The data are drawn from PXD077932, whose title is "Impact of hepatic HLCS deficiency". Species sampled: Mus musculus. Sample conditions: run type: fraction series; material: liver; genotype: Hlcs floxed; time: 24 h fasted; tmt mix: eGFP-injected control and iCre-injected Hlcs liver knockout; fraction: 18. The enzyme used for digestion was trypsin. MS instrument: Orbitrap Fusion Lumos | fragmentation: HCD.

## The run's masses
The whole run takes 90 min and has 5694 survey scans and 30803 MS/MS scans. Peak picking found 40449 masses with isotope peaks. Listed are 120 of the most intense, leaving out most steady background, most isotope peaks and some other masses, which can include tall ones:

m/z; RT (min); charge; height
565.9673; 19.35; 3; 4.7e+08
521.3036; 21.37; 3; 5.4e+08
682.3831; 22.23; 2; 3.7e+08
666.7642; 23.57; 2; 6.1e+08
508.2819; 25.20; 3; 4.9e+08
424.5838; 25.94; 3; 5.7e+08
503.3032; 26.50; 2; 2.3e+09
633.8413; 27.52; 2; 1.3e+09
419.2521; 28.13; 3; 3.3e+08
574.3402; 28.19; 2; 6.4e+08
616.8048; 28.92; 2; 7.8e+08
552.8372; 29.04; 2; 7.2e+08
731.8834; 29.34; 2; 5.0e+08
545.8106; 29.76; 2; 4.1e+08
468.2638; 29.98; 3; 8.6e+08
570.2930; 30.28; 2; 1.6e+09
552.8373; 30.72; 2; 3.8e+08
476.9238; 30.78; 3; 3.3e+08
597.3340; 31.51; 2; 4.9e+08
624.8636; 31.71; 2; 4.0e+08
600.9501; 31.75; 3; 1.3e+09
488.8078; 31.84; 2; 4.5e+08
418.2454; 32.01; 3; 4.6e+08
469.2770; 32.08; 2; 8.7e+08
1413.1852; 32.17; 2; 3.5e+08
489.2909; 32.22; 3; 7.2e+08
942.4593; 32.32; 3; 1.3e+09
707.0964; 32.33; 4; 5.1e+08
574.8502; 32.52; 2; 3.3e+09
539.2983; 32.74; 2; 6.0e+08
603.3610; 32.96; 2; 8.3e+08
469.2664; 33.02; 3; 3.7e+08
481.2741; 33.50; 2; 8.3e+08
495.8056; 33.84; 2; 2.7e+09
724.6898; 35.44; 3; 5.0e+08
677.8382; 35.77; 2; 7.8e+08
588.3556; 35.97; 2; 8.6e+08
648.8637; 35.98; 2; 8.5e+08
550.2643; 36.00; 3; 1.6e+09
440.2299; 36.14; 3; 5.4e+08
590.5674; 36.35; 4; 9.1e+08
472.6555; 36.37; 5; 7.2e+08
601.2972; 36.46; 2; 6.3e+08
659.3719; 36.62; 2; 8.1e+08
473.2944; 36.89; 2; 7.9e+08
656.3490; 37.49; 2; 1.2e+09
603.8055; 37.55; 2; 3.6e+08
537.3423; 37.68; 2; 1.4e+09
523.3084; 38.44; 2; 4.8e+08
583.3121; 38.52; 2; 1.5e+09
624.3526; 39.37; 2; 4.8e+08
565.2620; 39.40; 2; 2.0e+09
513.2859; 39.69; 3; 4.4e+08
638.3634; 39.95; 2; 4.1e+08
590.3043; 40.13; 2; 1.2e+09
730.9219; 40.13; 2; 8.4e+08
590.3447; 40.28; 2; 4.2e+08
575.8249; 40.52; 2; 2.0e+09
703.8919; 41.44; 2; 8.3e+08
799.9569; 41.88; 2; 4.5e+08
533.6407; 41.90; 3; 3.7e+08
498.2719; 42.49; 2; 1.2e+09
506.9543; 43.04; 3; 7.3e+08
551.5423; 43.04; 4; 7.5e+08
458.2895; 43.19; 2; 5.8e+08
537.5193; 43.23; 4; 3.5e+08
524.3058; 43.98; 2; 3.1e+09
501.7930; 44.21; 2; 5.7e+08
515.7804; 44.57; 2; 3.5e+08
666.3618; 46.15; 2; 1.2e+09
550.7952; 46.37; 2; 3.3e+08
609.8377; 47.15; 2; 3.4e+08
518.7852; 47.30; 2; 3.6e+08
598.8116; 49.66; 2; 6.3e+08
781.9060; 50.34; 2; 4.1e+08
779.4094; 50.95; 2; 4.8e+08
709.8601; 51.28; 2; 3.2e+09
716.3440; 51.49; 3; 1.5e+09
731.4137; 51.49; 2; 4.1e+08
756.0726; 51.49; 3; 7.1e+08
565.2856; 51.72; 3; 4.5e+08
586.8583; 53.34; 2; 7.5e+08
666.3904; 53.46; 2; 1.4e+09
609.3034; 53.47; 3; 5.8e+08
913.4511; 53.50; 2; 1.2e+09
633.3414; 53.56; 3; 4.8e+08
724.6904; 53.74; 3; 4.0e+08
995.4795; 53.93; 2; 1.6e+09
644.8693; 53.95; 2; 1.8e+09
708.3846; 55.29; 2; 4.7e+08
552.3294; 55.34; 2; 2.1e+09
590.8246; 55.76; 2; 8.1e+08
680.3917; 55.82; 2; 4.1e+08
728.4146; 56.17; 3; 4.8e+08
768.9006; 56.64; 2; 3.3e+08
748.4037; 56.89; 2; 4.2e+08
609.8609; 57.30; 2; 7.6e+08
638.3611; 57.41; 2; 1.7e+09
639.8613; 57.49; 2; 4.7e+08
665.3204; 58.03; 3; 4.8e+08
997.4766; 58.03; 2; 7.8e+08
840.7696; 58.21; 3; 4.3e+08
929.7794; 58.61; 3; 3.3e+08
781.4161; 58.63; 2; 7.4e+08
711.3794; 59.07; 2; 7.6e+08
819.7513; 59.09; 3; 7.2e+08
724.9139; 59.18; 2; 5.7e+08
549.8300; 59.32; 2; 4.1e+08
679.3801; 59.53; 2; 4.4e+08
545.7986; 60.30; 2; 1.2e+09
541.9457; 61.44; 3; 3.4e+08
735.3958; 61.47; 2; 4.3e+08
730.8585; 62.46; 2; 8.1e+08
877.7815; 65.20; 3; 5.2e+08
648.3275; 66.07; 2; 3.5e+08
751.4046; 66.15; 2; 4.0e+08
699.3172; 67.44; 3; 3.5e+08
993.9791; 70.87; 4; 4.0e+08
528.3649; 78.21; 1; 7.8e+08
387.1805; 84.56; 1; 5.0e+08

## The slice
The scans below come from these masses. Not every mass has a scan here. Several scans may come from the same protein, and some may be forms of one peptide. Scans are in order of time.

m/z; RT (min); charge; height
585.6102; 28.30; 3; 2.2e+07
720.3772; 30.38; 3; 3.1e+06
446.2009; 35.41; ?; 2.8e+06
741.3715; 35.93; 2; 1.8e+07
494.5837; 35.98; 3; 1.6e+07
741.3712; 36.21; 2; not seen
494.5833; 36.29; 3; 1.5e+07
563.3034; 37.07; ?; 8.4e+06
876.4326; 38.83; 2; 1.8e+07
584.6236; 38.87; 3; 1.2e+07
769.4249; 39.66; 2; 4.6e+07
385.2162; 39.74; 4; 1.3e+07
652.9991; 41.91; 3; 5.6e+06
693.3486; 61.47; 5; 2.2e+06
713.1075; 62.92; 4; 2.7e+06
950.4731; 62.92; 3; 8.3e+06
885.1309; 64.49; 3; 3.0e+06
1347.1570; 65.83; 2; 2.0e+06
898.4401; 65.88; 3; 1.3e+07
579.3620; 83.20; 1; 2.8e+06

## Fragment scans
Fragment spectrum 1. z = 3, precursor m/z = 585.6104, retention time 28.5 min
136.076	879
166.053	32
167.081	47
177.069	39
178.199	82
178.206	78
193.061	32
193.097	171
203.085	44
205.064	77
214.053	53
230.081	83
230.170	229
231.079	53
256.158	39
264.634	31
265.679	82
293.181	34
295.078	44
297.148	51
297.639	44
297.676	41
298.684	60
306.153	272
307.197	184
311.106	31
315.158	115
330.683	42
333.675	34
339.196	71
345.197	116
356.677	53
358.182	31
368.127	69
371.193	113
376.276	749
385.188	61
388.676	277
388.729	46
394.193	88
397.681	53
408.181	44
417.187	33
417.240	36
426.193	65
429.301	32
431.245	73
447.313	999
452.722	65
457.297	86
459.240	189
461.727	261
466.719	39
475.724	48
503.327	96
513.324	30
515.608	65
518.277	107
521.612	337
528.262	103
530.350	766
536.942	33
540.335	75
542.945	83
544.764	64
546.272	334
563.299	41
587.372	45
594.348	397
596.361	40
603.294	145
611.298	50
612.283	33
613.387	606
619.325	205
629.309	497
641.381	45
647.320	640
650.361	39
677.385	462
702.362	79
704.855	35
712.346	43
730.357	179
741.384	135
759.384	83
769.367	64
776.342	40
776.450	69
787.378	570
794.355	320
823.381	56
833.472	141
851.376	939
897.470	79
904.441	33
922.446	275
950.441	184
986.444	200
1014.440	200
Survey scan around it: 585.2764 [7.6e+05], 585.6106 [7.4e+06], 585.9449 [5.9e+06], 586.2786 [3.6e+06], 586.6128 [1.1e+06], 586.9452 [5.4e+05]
What it could be:
1. (+229.16)-DNSTM(+15.99)GYM(+31.99)MAK(+229.16) [possible, 45%]
2. (+229.16)-DNSTM(+15.99)GYMM(+31.99)AK(+229.16) [possible, 45%]
Source protein: Heat shock protein HSP 90-beta (Hsp90ab1, P11499)
Fragment ions, taking the likeliest candidate:
136.08 → Imm-Y
177.07 → internal M(+15.99)G-CO
203.09 → internal MA
205.06 → internal M(+15.99)G
230.17 → tag ion
295.08 → internal M(+31.99)M
345.20 → b1
368.13 → internal M(+15.99)GY
371.19 → y4(2+)
376.28 → y1
429.30 → y2-H2O
431.25 → a2
447.31 → y2
452.72 → y5(2+)
459.24 → b2
518.28 → a3
528.26 → b3-H2O
546.27 → b3
619.33 → a4
629.31 → b4-H2O
647.32 → b4
730.36 → b5-CH4SO
741.38 → y4
776.34 → b5-H2O
787.38 → b6-CH4SO
794.36 → b5
823.38 → a6
851.38 → b6
904.44 → y5
950.44 → b7-CH4SO
986.44 → a7
1014.44 → b7

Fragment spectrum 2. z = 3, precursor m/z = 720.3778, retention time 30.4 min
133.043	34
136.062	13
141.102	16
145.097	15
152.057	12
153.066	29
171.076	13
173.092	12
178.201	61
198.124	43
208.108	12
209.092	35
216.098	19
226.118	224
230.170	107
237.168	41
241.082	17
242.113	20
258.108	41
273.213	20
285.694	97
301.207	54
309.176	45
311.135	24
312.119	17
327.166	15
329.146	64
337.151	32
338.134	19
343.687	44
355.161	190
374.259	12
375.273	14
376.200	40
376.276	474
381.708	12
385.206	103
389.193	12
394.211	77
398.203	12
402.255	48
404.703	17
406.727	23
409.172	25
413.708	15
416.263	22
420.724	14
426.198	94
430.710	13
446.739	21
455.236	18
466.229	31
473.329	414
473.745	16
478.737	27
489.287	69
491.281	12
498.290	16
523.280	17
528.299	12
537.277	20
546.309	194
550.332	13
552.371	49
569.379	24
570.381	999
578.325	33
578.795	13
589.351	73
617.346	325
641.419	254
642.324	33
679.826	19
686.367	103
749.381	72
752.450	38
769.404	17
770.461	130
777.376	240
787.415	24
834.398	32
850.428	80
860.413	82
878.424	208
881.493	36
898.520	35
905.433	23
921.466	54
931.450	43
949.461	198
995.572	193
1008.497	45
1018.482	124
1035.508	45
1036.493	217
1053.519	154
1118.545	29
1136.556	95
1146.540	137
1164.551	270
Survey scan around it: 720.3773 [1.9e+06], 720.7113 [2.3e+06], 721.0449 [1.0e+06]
What it could be:
1. (+229.16)-ATSGAC(+57.02)TASQPQEAPPK(+229.16) [confident, 99%]
Source protein: Putative lipid scramblase CLPTM1 (Clptm1, Q8VBZ3)
Fragment ions:
133.04 → Imm-C(cam)
145.10 → internal TA-CO
173.09 → internal TA
198.12 → internal QP-CO
216.10 → internal SQ
226.12 → internal QP
230.17 → tag ion
237.17 → y2(2+)
258.11 → internal QE
273.21 → a1
285.69 → y3(2+)
301.21 → b1
311.14 → internal QEA-H2O
329.15 → internal QEA
337.15 → internal PQE-H2O
355.16 → internal PQE
374.26 → a2
376.28 → y1
402.26 → b2
426.20 → internal PQEA
473.33 → y2
489.29 → b3
498.29 → y7(2+)
528.30 → b4-H2O
546.31 → b4
552.37 → y3-H2O
570.38 → y3
589.35 → a5
617.35 → b5
641.42 → y4
749.38 → a6
752.45 → y5-H2O
770.46 → y5
777.38 → b6
850.43 → a7
860.41 → b7-H2O
878.42 → b7
881.49 → y6-NH3
898.52 → y6
921.47 → a8
931.45 → b8-H2O
949.46 → b8
995.57 → y7
1008.50 → a9
1018.48 → b9-H2O
1036.49 → b9
1136.56 → a10
1146.54 → b10-H2O
1164.55 → b10

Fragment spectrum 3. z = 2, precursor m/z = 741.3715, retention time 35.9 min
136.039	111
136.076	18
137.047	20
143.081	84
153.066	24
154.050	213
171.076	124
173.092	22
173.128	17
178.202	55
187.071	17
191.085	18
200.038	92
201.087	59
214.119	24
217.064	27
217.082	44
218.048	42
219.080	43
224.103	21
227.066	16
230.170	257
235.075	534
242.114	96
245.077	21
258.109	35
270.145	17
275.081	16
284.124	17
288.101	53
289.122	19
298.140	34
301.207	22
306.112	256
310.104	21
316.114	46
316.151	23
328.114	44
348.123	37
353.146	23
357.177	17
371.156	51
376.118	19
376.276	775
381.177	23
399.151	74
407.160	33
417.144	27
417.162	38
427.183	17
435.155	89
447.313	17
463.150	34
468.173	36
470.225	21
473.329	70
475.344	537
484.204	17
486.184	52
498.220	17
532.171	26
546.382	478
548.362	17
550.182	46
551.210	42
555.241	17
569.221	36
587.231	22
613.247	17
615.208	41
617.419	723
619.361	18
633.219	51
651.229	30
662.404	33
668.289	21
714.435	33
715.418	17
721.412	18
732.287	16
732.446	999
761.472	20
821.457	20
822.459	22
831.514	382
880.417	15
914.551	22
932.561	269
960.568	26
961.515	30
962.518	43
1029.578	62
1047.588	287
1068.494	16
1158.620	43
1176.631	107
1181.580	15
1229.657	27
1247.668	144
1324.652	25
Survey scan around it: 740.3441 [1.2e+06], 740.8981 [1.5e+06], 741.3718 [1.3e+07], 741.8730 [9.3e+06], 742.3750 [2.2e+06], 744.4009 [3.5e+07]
What it could be:
1. SM(+15.99)AEDTVDAAVK(+229.16) [confident, 99%]
Source protein: Glycerol-3-phosphate dehydrogenase, mitochondrial (Gpd2, Q64521)
Fragment ions:
143.08 → internal AA
171.08 → b2-CH4SO
173.09 → internal AE-CO
187.07 → internal DA
191.09 → internal M(+15.99)A-CO
201.09 → internal AE
217.06 → b2-H2O
217.08 → internal DT
219.08 → internal M(+15.99)A
227.07 → internal ED-H2O
230.17 → tag ion
235.08 → b2
242.11 → b3-CH4SO
245.08 → internal ED
258.11 → internal DAA
288.10 → b3-H2O
298.14 → internal DTV-H2O
306.11 → b3
316.11 → internal AED
316.15 → internal DTV
348.12 → internal M(+15.99)AE
357.18 → internal VDAA
371.16 → b4-CH4SO
376.28 → y1
407.16 → a4
417.14 → b4-H2O
417.16 → internal AEDT
435.16 → b4
463.15 → internal M(+15.99)AED
475.34 → y2
486.18 → b5-CH4SO
532.17 → b5-H2O
546.38 → y3
550.18 → b5
587.23 → b6-CH4SO
617.42 → y4
633.22 → b6-H2O
651.23 → b6
714.44 → y5-H2O
715.42 → y5-NH3
732.29 → b7-H2O
732.45 → y5
831.51 → y6
914.55 → y7-H2O
932.56 → y7
1029.58 → y8-H2O
1047.59 → y8
1158.62 → y9-H2O
1176.63 → y9
1229.66 → y10-H2O
1247.67 → y10

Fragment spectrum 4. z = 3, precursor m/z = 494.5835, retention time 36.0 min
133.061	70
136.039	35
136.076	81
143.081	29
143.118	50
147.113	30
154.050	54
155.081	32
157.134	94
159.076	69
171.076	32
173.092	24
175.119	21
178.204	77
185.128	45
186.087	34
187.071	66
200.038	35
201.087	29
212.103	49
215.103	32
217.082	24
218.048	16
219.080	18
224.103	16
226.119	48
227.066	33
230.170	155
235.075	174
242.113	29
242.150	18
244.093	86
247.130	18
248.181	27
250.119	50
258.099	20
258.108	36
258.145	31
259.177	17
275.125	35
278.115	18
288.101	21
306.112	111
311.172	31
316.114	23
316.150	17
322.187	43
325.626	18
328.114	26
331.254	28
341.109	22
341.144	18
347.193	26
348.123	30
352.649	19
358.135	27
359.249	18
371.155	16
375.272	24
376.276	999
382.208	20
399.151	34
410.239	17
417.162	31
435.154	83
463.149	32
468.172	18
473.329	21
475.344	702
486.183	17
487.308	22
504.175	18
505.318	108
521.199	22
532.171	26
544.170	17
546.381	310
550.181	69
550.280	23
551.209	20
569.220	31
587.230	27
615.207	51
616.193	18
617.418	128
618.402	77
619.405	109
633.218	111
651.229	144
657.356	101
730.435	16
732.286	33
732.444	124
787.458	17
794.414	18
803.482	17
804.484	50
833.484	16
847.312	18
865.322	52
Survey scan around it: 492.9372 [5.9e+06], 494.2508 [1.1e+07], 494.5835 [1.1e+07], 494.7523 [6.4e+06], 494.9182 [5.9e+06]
The same neutral mass as scan 3, at another charge and at about the same time. Recurring here: that scan's b4, b5, b6, y1, y2, y3, y4 and y5.
What it could be:
1. SM(+15.99)AEDTVDAAVK(+229.16) [confident, 99%]
Source protein: Glycerol-3-phosphate dehydrogenase, mitochondrial (Gpd2, Q64521)
Fragment ions:
143.08 → internal AA
159.08 → internal DA-CO
171.08 → b2-CH4SO
173.09 → internal AE-CO
187.07 → internal DA
201.09 → internal AE
215.10 → internal VD
217.08 → internal DT
219.08 → internal M(+15.99)A
230.17 → tag ion
235.08 → b2
242.11 → b3-CH4SO
242.15 → internal AAV
258.11 → internal DAA
278.12 → a3
288.10 → b3-H2O
306.11 → b3
316.11 → internal AED
316.15 → internal DTV
348.12 → internal M(+15.99)AE
359.25 → y1-NH3
371.16 → b4-CH4SO
376.28 → y1
417.16 → internal AEDT
435.15 → b4
463.15 → internal M(+15.99)AED
475.34 → y2
486.18 → b5-CH4SO
532.17 → b5-H2O
546.38 → y3
550.18 → b5
587.23 → b6-CH4SO
617.42 → y4
633.22 → b6-H2O
651.23 → b6
732.29 → b7-H2O
732.44 → y5
847.31 → b8-H2O
865.32 → b8

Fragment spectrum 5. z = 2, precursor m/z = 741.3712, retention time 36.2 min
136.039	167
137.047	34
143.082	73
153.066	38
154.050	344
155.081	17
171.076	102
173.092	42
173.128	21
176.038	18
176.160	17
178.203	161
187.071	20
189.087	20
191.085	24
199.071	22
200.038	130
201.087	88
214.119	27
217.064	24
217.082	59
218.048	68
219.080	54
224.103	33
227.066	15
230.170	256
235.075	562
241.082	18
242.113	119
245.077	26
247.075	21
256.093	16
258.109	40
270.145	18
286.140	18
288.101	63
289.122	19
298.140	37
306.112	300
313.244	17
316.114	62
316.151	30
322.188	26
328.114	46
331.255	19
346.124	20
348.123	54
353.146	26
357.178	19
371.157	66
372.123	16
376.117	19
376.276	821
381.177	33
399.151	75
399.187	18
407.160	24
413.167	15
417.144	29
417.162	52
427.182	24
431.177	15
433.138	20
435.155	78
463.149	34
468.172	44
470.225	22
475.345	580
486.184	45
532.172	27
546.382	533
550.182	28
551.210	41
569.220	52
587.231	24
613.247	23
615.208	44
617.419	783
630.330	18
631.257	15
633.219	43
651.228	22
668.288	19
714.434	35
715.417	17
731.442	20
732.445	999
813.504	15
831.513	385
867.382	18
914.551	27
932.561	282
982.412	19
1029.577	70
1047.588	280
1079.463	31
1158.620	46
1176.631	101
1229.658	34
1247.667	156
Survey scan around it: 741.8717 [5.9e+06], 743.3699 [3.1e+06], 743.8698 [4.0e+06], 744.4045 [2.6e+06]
The same precursor as scan 3 and at about the same time. Recurring here: scan 3's y3, y4, y5, y6, y7, y8, y9 and y10.
What it could be:
1. SM(+15.99)AEDTVDAAVK(+229.16) [confident, 99%]
Source protein: Glycerol-3-phosphate dehydrogenase, mitochondrial (Gpd2, Q64521)
Fragment ions:
143.08 → internal AA
171.08 → b2-CH4SO
173.09 → internal AE-CO
187.07 → internal DA
189.09 → internal DT-CO
191.09 → internal M(+15.99)A-CO
199.07 → internal DT-H2O
201.09 → internal AE
217.06 → b2-H2O
217.08 → internal DT
219.08 → internal M(+15.99)A
227.07 → internal ED-H2O
230.17 → tag ion
235.08 → b2
242.11 → b3-CH4SO
245.08 → internal ED
258.11 → internal DAA
286.14 → internal VDA
288.10 → b3-H2O
298.14 → internal DTV-H2O
306.11 → b3
316.11 → internal AED
316.15 → internal DTV
328.11 → internal EDT-H2O
346.12 → internal EDT
348.12 → internal M(+15.99)AE
357.18 → internal VDAA
371.16 → b4-CH4SO
376.28 → y1
407.16 → a4
417.14 → b4-H2O
417.16 → internal AEDT
431.18 → internal DTVD
435.16 → b4
463.15 → internal M(+15.99)AED
475.35 → y2
486.18 → b5-CH4SO
532.17 → b5-H2O
546.38 → y3
550.18 → b5
587.23 → b6-CH4SO
617.42 → y4
633.22 → b6-H2O
651.23 → b6
714.43 → y5-H2O
715.42 → y5-NH3
732.45 → y5
813.50 → y6-H2O
831.51 → y6
914.55 → y7-H2O
932.56 → y7
1029.58 → y8-H2O
1047.59 → y8
1158.62 → y9-H2O
1176.63 → y9
1229.66 → y10-H2O
1247.67 → y10

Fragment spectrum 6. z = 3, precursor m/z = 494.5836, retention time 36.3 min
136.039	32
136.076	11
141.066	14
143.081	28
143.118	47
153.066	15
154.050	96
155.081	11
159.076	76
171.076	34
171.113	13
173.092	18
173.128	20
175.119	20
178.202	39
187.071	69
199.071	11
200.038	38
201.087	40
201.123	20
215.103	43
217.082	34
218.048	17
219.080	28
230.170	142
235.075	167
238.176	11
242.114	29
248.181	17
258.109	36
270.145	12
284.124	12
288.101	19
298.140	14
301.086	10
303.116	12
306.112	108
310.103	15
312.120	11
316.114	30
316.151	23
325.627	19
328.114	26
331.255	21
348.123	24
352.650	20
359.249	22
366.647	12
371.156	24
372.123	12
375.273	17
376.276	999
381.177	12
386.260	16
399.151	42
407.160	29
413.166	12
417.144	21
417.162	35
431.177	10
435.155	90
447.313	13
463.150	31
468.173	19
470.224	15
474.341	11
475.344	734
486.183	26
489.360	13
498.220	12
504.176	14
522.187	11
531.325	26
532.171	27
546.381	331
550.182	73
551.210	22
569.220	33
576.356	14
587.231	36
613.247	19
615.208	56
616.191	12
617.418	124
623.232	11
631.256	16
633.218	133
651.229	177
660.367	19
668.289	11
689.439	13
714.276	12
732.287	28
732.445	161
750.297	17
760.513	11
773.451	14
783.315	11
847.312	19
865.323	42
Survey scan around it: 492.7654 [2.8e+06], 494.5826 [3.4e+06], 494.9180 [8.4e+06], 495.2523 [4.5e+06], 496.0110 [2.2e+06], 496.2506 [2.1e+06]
The same precursor as scan 4 and at about the same time. Shared peaks include scan 4's b5, b6, b8, y1, y2, y3, y4 and y5.
What it could be:
1. SM(+15.99)AEDTVDAAVK(+229.16) [confident, 99%]
Source protein: Glycerol-3-phosphate dehydrogenase, mitochondrial (Gpd2, Q64521)
Fragment ions:
143.08 → internal AA
143.12 → internal AV-CO
159.08 → internal DA-CO
171.08 → b2-CH4SO
171.11 → internal AV
173.09 → internal AE-CO
173.13 → internal TV-CO
187.07 → internal DA
199.07 → internal DT-H2O
201.09 → internal AE
201.12 → internal TV
215.10 → internal VD
217.08 → internal DT
219.08 → internal M(+15.99)A
230.17 → tag ion
235.08 → b2
238.18 → y2(2+)
242.11 → b3-CH4SO
258.11 → internal DAA
288.10 → b3-H2O
298.14 → internal DTV-H2O
306.11 → b3
316.11 → internal AED
316.15 → internal DTV
348.12 → internal M(+15.99)AE
359.25 → y1-NH3
371.16 → b4-CH4SO
376.28 → y1
407.16 → a4
417.14 → b4-H2O
417.16 → internal AEDT
431.18 → internal DTVD
435.16 → b4
463.15 → internal M(+15.99)AED
475.34 → y2
486.18 → b5-CH4SO
522.19 → a5
532.17 → b5-H2O
546.38 → y3
550.18 → b5
587.23 → b6-CH4SO
617.42 → y4
623.23 → a6
633.22 → b6-H2O
651.23 → b6
732.29 → b7-H2O
732.45 → y5
750.30 → b7
847.31 → b8-H2O
865.32 → b8

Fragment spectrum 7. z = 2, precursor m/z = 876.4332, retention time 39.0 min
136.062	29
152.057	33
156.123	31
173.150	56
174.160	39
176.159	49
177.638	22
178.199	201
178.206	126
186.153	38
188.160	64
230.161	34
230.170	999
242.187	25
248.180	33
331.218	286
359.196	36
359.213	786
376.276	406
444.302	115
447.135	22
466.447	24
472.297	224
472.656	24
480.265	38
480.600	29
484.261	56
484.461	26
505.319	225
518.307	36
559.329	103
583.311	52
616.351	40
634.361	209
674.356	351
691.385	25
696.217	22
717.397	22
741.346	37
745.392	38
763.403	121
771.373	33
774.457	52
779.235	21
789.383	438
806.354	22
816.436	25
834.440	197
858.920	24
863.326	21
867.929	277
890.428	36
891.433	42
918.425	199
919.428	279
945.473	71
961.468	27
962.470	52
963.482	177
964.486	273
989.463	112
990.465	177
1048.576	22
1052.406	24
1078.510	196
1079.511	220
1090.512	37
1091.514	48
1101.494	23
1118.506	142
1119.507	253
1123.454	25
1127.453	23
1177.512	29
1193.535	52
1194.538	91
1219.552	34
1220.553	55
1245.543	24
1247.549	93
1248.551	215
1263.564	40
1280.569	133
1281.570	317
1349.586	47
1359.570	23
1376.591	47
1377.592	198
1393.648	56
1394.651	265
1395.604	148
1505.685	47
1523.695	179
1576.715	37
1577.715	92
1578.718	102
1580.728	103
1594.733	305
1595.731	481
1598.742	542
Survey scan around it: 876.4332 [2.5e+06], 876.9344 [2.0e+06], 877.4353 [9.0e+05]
What it could be:
1. (+229.16)-EISDDEAEEEK(+229.16) [confident, 99%]
Source protein: Heat shock protein HSP 90-beta (Hsp90ab1, P11499)
Fragment ions:
230.17 → tag ion
331.22 → a1
359.21 → b1
376.28 → y1
444.30 → a2
447.14 → internal SDDE
472.30 → b2
505.32 → y2
559.33 → b3
616.35 → y3-H2O
634.36 → y3
674.36 → b4
745.39 → y4-H2O
763.40 → y4
771.37 → b5-H2O
789.38 → b5
816.44 → y5-H2O
834.44 → y5
890.43 → a6
918.43 → b6
945.47 → y6-H2O
961.47 → a7
963.48 → y6
989.46 → b7
1078.51 → y7
1079.51 → y7 isotope
1090.51 → a8
1091.51 → a8 isotope
1118.51 → b8
1193.54 → y8
1219.55 → a9
1247.55 → b9
1280.57 → y9
1376.59 → b10
1393.65 → y10

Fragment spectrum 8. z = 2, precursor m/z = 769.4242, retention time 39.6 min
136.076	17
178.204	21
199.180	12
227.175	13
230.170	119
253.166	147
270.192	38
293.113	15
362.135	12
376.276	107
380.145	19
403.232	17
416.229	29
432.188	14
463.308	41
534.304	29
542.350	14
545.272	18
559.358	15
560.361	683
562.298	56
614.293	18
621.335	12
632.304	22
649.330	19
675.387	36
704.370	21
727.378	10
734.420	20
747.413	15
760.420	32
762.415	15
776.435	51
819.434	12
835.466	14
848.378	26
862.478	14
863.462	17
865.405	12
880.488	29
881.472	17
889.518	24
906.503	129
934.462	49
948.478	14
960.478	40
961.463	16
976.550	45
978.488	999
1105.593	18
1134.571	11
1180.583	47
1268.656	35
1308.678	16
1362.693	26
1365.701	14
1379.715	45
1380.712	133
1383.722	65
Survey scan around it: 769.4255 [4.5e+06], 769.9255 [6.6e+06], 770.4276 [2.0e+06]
What it could be:
1. IRYESLTDPSK(+229.16) [confident, 99%]
Source protein: Heat shock protein HSP 90-beta (Hsp90ab1, P11499) (or a close relative)
Fragment ions:
136.08 → Imm-Y
230.17 → tag ion
253.17 → b2-NH3
270.19 → b2
293.11 → internal YE
362.14 → internal YES-H2O
376.28 → y1
380.15 → internal YES
416.23 → b3-NH3
463.31 → y2
534.30 → a4
542.35 → y3-H2O
545.27 → b4-NH3
560.36 → y3
562.30 → b4
621.34 → a5
632.30 → b5-NH3
649.33 → b5
675.39 → y4
704.37 → y10-NH3(2+)
734.42 → a6
760.42 → p-H2O(2+)
762.42 → b6
776.44 → y5
835.47 → a7
863.46 → b7
889.52 → y6
960.48 → b8-H2O
961.46 → b8-NH3
976.55 → y7
978.49 → b8
1105.59 → y8
1268.66 → y9

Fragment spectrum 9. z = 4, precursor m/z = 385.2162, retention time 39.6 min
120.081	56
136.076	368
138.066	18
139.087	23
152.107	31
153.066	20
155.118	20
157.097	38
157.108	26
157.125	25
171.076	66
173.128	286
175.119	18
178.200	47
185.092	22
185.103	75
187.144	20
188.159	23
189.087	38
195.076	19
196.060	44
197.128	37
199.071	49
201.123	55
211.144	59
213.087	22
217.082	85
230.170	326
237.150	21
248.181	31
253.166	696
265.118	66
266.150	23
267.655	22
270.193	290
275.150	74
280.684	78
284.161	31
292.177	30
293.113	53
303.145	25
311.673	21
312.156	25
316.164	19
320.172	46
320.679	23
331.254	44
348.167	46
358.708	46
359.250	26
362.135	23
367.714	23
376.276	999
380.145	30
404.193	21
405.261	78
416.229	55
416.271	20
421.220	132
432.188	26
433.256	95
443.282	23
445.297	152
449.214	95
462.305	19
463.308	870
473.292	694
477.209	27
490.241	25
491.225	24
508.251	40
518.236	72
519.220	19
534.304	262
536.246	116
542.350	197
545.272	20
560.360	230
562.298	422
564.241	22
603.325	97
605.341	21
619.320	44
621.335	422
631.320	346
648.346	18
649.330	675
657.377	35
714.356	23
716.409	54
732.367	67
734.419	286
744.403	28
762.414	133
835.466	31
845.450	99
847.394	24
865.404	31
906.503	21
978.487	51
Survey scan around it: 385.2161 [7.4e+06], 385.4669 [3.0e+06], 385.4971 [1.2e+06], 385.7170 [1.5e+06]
The same neutral mass as scan 8, at another charge and at about the same time. Shared peaks include scan 8's b2, b4, b5, b6, b8, y1, y2 and y3.
What it could be:
1. IRYESLTDPSK(+229.16) [confident, 99%]
Source protein: Heat shock protein HSP 90-beta (Hsp90ab1, P11499) (or a close relative)
Fragment ions:
136.08 → Imm-Y
157.10 → internal PS-CO
173.13 → internal SL-CO
185.09 → internal PS
189.09 → internal ES-CO
199.07 → internal ES-H2O
201.12 → internal SL
213.09 → internal DP
217.08 → internal ES
230.17 → tag ion
253.17 → b2-NH3
265.12 → internal YE-CO
270.19 → b2
280.68 → y3(2+)
292.18 → internal RY-CO
293.11 → internal YE
316.16 → b5-H2O(2+)
320.17 → internal RY
359.25 → y1-NH3
362.14 → internal YES-H2O
376.28 → y1
380.15 → internal YES
405.26 → a3
416.23 → b3-NH3
433.26 → b3
445.30 → y2-H2O
449.21 → internal RYE
463.31 → y2
534.30 → a4
536.25 → internal RYES
542.35 → y3-H2O
545.27 → b4-NH3
560.36 → y3
562.30 → b4
621.34 → a5
631.32 → b5-H2O
649.33 → b5
657.38 → y4-H2O
734.42 → a6
744.40 → b6-H2O
762.41 → b6
845.45 → b7-H2O
978.49 → b8

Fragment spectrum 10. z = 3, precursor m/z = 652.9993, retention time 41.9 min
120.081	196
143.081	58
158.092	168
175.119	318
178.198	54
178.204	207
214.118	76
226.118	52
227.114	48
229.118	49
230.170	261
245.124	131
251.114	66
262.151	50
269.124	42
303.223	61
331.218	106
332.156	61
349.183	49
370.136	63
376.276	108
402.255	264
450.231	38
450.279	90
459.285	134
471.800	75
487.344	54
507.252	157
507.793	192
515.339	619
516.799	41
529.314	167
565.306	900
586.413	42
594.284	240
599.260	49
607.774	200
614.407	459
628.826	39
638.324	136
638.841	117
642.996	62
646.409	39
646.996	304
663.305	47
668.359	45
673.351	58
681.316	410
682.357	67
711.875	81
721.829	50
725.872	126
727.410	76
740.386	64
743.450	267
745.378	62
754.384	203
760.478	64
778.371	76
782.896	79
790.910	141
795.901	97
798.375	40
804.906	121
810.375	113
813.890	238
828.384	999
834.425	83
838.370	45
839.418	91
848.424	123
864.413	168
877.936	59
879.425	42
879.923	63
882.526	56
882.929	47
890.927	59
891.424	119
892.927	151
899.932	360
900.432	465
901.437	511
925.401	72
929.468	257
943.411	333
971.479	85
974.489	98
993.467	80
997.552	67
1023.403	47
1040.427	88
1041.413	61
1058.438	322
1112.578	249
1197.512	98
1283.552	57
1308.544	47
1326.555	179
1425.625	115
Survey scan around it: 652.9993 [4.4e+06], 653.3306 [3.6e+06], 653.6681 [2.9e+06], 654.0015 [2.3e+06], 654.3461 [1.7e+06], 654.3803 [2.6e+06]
What it could be:
1. (+229.16)-TALVERDDFSSGTSSR [confident, 99%]
Source protein: Glycerol-3-phosphate dehydrogenase, mitochondrial (Gpd2, Q64521)
Fragment ions:
120.08 → Imm-F
158.09 → y1-NH3
175.12 → y1
229.12 → internal VE
230.17 → tag ion
245.12 → y2-NH3
262.15 → y2
303.22 → a1
331.22 → b1
332.16 → y3-NH3
349.18 → y3
402.26 → b2
450.23 → y4
450.28 → b6(2+)
487.34 → a3
507.25 → y5
507.79 → b7(2+)
515.34 → b3
565.31 → b8(2+)
586.41 → a4
594.28 → y6
599.26 → y11-NH3(2+)
607.77 → y11(2+)
614.41 → b4
638.84 → b9(2+)
647.00 → p-H2O(3+)
663.31 → y7-H2O
673.35 → b10-H2O(2+)
681.32 → y7
682.36 → b10(2+)
721.83 → y13(2+)
725.87 → b11(2+)
743.45 → b5
745.38 → b12-H2O(2+)
754.38 → b12(2+)
778.37 → y14(2+)
795.90 → b13-H2O(2+)
804.91 → b13(2+)
810.38 → y8-H2O
813.89 → y15(2+)
828.38 → y8
839.42 → b14-H2O(2+)
848.42 → b14(2+)
882.53 → b6-NH3
882.93 → b15-H2O(2+)
925.40 → y9-H2O
943.41 → y9
997.55 → b7-NH3
1040.43 → y10-H2O
1041.41 → y10-NH3
1058.44 → y10
1112.58 → b8-NH3
1197.51 → y11-NH3
1326.56 → y12-NH3
1425.63 → y13-NH3

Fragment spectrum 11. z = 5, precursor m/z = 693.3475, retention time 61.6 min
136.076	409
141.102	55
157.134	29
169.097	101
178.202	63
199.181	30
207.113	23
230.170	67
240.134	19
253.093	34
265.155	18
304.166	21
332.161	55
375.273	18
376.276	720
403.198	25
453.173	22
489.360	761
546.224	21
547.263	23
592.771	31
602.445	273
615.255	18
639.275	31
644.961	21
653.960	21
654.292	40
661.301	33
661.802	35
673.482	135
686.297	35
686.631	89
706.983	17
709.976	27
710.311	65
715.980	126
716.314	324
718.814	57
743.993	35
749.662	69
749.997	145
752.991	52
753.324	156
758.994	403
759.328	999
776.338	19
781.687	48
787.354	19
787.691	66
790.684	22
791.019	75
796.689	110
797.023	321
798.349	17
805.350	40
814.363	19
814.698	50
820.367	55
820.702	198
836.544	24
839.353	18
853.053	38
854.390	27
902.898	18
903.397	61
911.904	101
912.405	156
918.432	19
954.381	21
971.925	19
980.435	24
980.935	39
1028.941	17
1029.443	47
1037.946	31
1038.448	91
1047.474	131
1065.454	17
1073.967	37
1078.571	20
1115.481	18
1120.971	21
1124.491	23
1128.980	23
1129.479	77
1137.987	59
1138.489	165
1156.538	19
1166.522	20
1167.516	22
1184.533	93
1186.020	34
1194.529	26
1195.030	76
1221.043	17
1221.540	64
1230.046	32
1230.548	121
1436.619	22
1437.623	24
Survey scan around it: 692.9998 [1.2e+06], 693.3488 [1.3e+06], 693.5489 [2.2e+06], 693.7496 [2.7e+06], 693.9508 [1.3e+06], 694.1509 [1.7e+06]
What it could be:
1. QFRDEELEHHDTGLDHDAELAPAYALLK(+229.16) [confident, 99%]
Source protein: NADPH-dependent 3-demethoxyubiquinone 3-hydroxylase, mitochondrial (Coq7, P97478)
Fragment ions:
136.08 → Imm-Y
141.10 → internal AP-CO
169.10 → internal AP
230.17 → tag ion
240.13 → internal APA
253.09 → internal HD
332.16 → internal PAY
376.28 → y1
403.20 → internal APAY
453.17 → internal HDAE
489.36 → y2
547.26 → b4
592.77 → b9(2+)
602.45 → y3
653.96 → b16(3+)
654.29 → b16(3+) isotope
661.30 → b10(2+)
661.80 → b10(2+) isotope
673.48 → y4
715.98 → b18(3+)
718.81 → b11(2+)
758.99 → b19(3+)
759.33 → b19(3+) isotope
796.69 → b20(3+)
805.35 → b6
820.37 → b21(3+)
836.54 → y5
854.39 → b14(2+)
902.90 → b15-H2O(2+)
903.40 → b15-NH3(2+)
911.90 → b15(2+)
912.41 → b15(2+) isotope
918.43 → b7
971.93 → b16-NH3(2+)
980.44 → b16(2+)
980.94 → b16(2+) isotope
1028.94 → b17-H2O(2+)
1037.95 → b17(2+)
1047.47 → b8
1128.98 → b19-H2O(2+)
1129.48 → b19-NH3(2+)
1137.99 → b19(2+)
1156.54 → a9
1166.52 → b9-H2O
1167.52 → b9-NH3
1184.53 → b9
1186.02 → b20-NH3(2+)
1194.53 → b20(2+)
1221.04 → b21-H2O(2+)
1221.54 → b21-NH3(2+)
1230.05 → b21(2+)
1436.62 → b11
1437.62 → b11 isotope

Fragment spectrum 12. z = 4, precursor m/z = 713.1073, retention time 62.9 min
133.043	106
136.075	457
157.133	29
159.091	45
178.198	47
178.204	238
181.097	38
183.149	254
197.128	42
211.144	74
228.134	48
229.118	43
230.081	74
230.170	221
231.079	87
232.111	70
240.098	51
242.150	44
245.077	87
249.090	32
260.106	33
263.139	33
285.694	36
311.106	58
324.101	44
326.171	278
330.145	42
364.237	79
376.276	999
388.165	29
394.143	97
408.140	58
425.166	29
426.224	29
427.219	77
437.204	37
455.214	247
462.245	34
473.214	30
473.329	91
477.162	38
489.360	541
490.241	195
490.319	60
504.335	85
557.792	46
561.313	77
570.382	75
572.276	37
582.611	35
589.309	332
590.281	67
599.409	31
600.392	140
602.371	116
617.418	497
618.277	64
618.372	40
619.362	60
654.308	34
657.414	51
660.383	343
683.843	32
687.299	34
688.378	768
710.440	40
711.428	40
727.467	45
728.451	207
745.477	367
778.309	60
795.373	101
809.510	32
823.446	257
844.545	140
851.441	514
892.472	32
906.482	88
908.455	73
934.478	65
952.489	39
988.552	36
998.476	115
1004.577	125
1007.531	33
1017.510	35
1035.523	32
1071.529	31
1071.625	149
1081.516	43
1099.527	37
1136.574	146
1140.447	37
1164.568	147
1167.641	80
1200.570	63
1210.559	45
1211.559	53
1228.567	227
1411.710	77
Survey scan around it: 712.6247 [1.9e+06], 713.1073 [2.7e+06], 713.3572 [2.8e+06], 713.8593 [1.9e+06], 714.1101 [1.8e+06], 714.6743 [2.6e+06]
What it could be:
1. RGFEVVYM(+15.99)TEPIDEYC(+57.02)VQQLK(+229.16) [confident, 99%]
Source protein: Heat shock protein HSP 90-beta (Hsp90ab1, P11499)
Fragment ions:
133.04 → Imm-C(cam)
136.08 → Imm-Y
183.15 → internal PI-CO
211.14 → internal PI
228.13 → internal VQ
229.12 → internal EV
230.17 → tag ion
231.08 → internal M(+15.99)T-H2O
232.11 → internal C(+57.02)V-CO
242.15 → internal QL
245.08 → internal DE
249.09 → internal M(+15.99)T
260.11 → internal C(+57.02)V
263.14 → internal VY
311.11 → internal YM(+15.99)
324.10 → internal YC(+57.02)
326.17 → internal PID
376.28 → y1
388.17 → internal C(+57.02)VQ
408.14 → internal DEY
426.22 → b7(2+)
455.21 → internal EPID
462.25 → a4
473.21 → b4-NH3
489.36 → y2
490.24 → b4
561.31 → a5
589.31 → b5
599.41 → y3-H2O
600.39 → y3-NH3
617.42 → y3
618.28 → internal PIDEY
654.31 → b11-H2O(2+)
660.38 → a6
688.38 → b6
727.47 → y4-H2O
728.45 → y4-NH3
745.48 → y4
778.31 → internal PIDEYC(+57.02)
823.45 → a7
844.55 → y5
851.44 → b7
934.48 → b8-CH4SO
998.48 → b8
1004.58 → y6
1035.52 → b9-CH4SO
1071.53 → a9
1081.52 → y15(2+)
1099.53 → b9
1164.57 → b10-CH4SO
1167.64 → y7
1200.57 → a10
1210.56 → b10-H2O
1211.56 → b10-H2O isotope
1228.57 → b10
1411.71 → y9

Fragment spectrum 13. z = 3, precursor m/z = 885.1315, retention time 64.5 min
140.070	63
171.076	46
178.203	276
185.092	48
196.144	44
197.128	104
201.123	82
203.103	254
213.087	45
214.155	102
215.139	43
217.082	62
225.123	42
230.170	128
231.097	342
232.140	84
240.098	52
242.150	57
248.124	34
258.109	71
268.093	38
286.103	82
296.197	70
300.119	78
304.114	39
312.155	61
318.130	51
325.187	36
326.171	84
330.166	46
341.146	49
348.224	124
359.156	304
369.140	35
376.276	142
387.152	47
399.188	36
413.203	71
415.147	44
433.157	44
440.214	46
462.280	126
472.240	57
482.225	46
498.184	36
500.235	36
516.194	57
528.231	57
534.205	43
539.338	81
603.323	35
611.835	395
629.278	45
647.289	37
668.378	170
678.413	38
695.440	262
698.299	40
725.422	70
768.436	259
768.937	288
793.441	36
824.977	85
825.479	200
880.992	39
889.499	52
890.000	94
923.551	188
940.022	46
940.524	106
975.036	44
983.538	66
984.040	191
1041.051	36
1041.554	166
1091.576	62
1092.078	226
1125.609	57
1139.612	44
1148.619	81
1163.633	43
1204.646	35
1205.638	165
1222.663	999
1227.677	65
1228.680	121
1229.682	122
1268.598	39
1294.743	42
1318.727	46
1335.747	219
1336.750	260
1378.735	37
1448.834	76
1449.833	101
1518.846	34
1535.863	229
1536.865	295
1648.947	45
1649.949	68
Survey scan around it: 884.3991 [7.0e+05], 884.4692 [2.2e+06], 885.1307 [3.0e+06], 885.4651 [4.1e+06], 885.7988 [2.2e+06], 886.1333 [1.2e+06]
What it could be:
1. TEQLTDSTEISLLPSDIDRYK(+229.16) [confident, 99%]
Source protein: Glycerol-3-phosphate dehydrogenase, mitochondrial (Gpd2, Q64521)
Fragment ions:
185.09 → internal PS
197.13 → internal LT-H2O
201.12 → internal IS
203.10 → a2
213.09 → b2-H2O
214.16 → internal QL-CO
215.14 → internal LT
217.08 → internal TD
230.17 → tag ion
231.10 → b2
240.10 → internal EQ-H2O
242.15 → internal QL
258.11 → internal EQ
286.10 → internal TDS-H2O
300.12 → internal PSD
304.11 → internal TDS
312.16 → internal LTD-H2O
318.13 → internal STE
330.17 → internal LTD
341.15 → b3-H2O
348.22 → y3(2+)
359.16 → b3
376.28 → y1
413.20 → internal LPSD
433.16 → internal DSTE
462.28 → y5(2+)
472.24 → b4
528.23 → internal PSDID
539.34 → y2
603.32 → y8-NH3(2+)
611.84 → y8(2+)
668.38 → y9(2+)
678.41 → y3-NH3
695.44 → y3
768.44 → y11(2+)
768.94 → y11(2+) isotope
793.44 → y4-NH3
824.98 → y12(2+)
880.99 → y13-NH3(2+)
889.50 → y13(2+)
890.00 → y13(2+) isotope
923.55 → y5
940.02 → y14(2+)
983.54 → y15(2+)
1041.05 → y16(2+)
1091.58 → y17(2+)
1125.61 → y7
1139.61 → y18-NH3(2+)
1204.65 → y8-H2O
1205.64 → y8-NH3
1222.66 → y8
1318.73 → y9-NH3
1335.75 → y9
1336.75 → y9 isotope
1448.83 → y10
1449.83 → y10 isotope
1518.85 → y11-NH3
1535.86 → y11
1536.87 → y11 isotope
1648.95 → y12
1649.95 → y12 isotope

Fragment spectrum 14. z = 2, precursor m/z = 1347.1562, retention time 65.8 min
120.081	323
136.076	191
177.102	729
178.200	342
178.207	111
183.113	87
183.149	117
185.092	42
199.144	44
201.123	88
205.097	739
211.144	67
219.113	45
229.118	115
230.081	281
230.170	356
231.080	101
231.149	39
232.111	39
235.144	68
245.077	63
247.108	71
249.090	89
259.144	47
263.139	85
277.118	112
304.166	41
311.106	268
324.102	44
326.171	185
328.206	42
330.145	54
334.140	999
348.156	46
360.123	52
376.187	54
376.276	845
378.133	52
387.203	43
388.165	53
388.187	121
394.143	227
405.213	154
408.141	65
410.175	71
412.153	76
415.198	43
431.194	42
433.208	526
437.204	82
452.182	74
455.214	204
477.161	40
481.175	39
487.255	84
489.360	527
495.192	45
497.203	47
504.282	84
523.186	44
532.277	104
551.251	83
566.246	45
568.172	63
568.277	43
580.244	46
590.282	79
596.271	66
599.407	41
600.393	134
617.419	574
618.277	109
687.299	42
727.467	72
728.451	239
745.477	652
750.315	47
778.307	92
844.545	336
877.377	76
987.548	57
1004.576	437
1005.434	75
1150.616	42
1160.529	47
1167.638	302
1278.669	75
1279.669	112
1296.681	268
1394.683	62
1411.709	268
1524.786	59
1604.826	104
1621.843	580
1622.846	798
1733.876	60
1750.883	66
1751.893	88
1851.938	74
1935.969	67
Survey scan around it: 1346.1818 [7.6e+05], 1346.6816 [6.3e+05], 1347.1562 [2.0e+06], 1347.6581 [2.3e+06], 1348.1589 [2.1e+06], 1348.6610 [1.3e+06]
Compared with scan 12, this peptide measures about 156.10 Da lighter. Shared peaks include scan 12's y1, y2, y3, y4, y5, y6, y7 and y9. Moved by the same mass: that scan's b4 to 334.14 (b3 here), b5 to 433.21 (b4 here), b6 to 532.28 (b5 here).
What it could be:
1. GFEVVYM(+15.99)TEPIDEYC(+57.02)VQQLK(+229.16) [confident, 99%]
Source protein: Heat shock protein HSP 90-beta (Hsp90ab1, P11499)
Fragment ions:
120.08 → Imm-F
136.08 → Imm-Y
177.10 → a2
183.15 → internal PI-CO
199.14 → internal VV
201.12 → internal EV-CO
205.10 → b2
211.14 → internal PI
229.12 → internal EV
230.17 → tag ion
231.08 → internal M(+15.99)T-H2O
235.14 → internal VY-CO
245.08 → internal DE
249.09 → internal M(+15.99)T
263.14 → internal VY
277.12 → internal FE
311.11 → internal YM(+15.99)
324.10 → internal YC(+57.02)
326.17 → internal PID
334.14 → b3
360.12 → internal M(+15.99)TE-H2O
376.19 → internal FEV
376.28 → y1
378.13 → internal M(+15.99)TE
388.17 → internal C(+57.02)VQ
394.14 → internal YM(+15.99)T-H2O
405.21 → a4
408.14 → internal DEY
410.18 → internal VYM(+15.99)
412.15 → internal YM(+15.99)T
415.20 → b4-H2O
433.21 → b4
455.21 → internal EPID
489.36 → y2
504.28 → a5
532.28 → b5
568.17 → internal DEYC(+57.02)
599.41 → y3-H2O
600.39 → y3-NH3
617.42 → y3
618.28 → internal PIDEY
727.47 → y4-H2O
728.45 → y4-NH3
745.48 → y4
778.31 → internal PIDEYC(+57.02)
844.55 → y5
987.55 → y6-NH3
1004.58 → y6
1150.62 → y7-NH3
1167.64 → y7
1278.67 → y8-H2O
1279.67 → y8-H2O isotope
1296.68 → y8
1394.68 → y9-NH3
1411.71 → y9
1524.79 → y10
1604.83 → y11-NH3
1621.84 → y11
1622.85 → y11 isotope
1733.88 → y12-NH3
1750.88 → y12
1751.89 → y12 isotope
1851.94 → y13

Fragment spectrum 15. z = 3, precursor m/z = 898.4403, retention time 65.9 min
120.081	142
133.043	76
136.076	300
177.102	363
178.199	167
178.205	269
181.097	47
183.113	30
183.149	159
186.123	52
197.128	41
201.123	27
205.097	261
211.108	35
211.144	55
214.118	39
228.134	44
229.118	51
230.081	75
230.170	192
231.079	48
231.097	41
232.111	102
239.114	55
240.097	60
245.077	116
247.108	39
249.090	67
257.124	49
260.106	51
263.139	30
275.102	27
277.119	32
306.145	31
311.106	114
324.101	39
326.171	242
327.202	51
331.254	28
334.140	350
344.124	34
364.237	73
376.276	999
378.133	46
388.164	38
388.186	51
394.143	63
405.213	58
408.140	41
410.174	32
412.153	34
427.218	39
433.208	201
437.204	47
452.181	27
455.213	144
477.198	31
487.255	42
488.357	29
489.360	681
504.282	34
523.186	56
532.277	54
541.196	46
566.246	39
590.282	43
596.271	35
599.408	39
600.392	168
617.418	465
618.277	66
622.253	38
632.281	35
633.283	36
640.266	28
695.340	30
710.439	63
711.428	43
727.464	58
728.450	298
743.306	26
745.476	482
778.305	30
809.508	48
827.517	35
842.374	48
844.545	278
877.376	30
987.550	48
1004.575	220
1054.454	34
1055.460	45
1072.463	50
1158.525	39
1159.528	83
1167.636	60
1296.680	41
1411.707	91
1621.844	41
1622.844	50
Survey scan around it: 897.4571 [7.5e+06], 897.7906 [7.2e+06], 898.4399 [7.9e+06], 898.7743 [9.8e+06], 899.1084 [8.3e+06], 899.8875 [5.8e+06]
The same neutral mass as scan 14, at another charge and at about the same time. Shared peaks include that scan's y3, y4, y5, y6, y7, y8, y9 and y11.
What it could be:
1. GFEVVYM(+15.99)TEPIDEYC(+57.02)VQQLK(+229.16) [confident, 99%]
Source protein: Heat shock protein HSP 90-beta (Hsp90ab1, P11499)
Fragment ions:
120.08 → Imm-F
133.04 → Imm-C(cam)
136.08 → Imm-Y
177.10 → a2
183.15 → internal PI-CO
201.12 → internal EV-CO
205.10 → b2
211.11 → internal EV-H2O
211.14 → internal PI
228.13 → internal VQ
229.12 → internal EV
230.17 → tag ion
231.08 → internal M(+15.99)T-H2O
231.10 → internal TE
232.11 → internal C(+57.02)V-CO
245.08 → internal DE
249.09 → internal M(+15.99)T
257.12 → internal QQ
260.11 → internal C(+57.02)V
263.14 → internal VY
277.12 → internal FE
306.15 → a3
311.11 → internal YM(+15.99)
324.10 → internal YC(+57.02)
326.17 → internal PID
334.14 → b3
376.28 → y1
378.13 → internal M(+15.99)TE
388.16 → internal C(+57.02)VQ
394.14 → internal YM(+15.99)T-H2O
405.21 → a4
408.14 → internal DEY
410.17 → internal VYM(+15.99)
412.15 → internal YM(+15.99)T
433.21 → b4
455.21 → internal EPID
489.36 → y2
504.28 → a5
532.28 → b5
541.20 → internal YM(+15.99)TE
599.41 → y3-H2O
600.39 → y3-NH3
617.42 → y3
618.28 → internal PIDEY
695.34 → b6
727.46 → y4-H2O
728.45 → y4-NH3
745.48 → y4
778.31 → internal PIDEYC(+57.02)
827.52 → y5-NH3
842.37 → b7
844.55 → y5
987.55 → y6-NH3
1004.58 → y6
1054.45 → b9-H2O
1055.46 → b9-H2O isotope
1072.46 → b9
1167.64 → y7
1296.68 → y8
1411.71 → y9
1621.84 → y11
1622.84 → y11 isotope

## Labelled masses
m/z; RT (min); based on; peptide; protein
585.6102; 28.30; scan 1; (+229.16)-DNSTM(+15.99)GYM(+31.99)MAK(+229.16) (site uncertain); Hsp90ab1
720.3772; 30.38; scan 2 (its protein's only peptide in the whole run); (+229.16)-ATSGAC(+57.02)TASQPQEAPPK(+229.16); Clptm1 (rests on one peptide)
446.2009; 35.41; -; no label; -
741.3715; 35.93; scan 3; SM(+15.99)AEDTVDAAVK(+229.16); Gpd2
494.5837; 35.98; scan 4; SM(+15.99)AEDTVDAAVK(+229.16); Gpd2
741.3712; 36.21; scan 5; SM(+15.99)AEDTVDAAVK(+229.16); Gpd2
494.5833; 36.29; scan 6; SM(+15.99)AEDTVDAAVK(+229.16); Gpd2
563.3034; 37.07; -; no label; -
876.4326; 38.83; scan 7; (+229.16)-EISDDEAEEEK(+229.16); Hsp90ab1
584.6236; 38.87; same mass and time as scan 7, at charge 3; (+229.16)-EISDDEAEEEK(+229.16); Hsp90ab1
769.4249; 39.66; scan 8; IRYESLTDPSK(+229.16); Hsp90ab1 (or a close relative)
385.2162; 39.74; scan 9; IRYESLTDPSK(+229.16); Hsp90ab1 (or a close relative)
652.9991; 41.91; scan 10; (+229.16)-TALVERDDFSSGTSSR; Gpd2
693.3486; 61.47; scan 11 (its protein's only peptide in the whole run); QFRDEELEHHDTGLDHDAELAPAYALLK(+229.16); Coq7 (rests on one peptide)
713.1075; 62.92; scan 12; RGFEVVYM(+15.99)TEPIDEYC(+57.02)VQQLK(+229.16); Hsp90ab1
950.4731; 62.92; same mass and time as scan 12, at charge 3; RGFEVVYM(+15.99)TEPIDEYC(+57.02)VQQLK(+229.16); Hsp90ab1
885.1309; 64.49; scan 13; TEQLTDSTEISLLPSDIDRYK(+229.16); Gpd2
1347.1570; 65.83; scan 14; GFEVVYM(+15.99)TEPIDEYC(+57.02)VQQLK(+229.16); Hsp90ab1
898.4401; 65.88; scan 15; GFEVVYM(+15.99)TEPIDEYC(+57.02)VQQLK(+229.16); Hsp90ab1
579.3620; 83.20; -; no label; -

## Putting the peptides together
- Scans 1, 7, 8, 9, 12, 14 and 15: 5 peptides of Heat shock protein HSP 90-beta (Hsp90ab1, P11499). These scans cover residues 54-64, 224-234, 506-526 and 613-623 of its 724 residues. 1 of the peptides could also come from a close relative.
- Scans 3, 4, 5, 6, 10 and 13: 3 peptides of Glycerol-3-phosphate dehydrogenase, mitochondrial (Gpd2, Q64521). These scans cover residues 95-110, 442-453 and 609-629 of its 727 residues.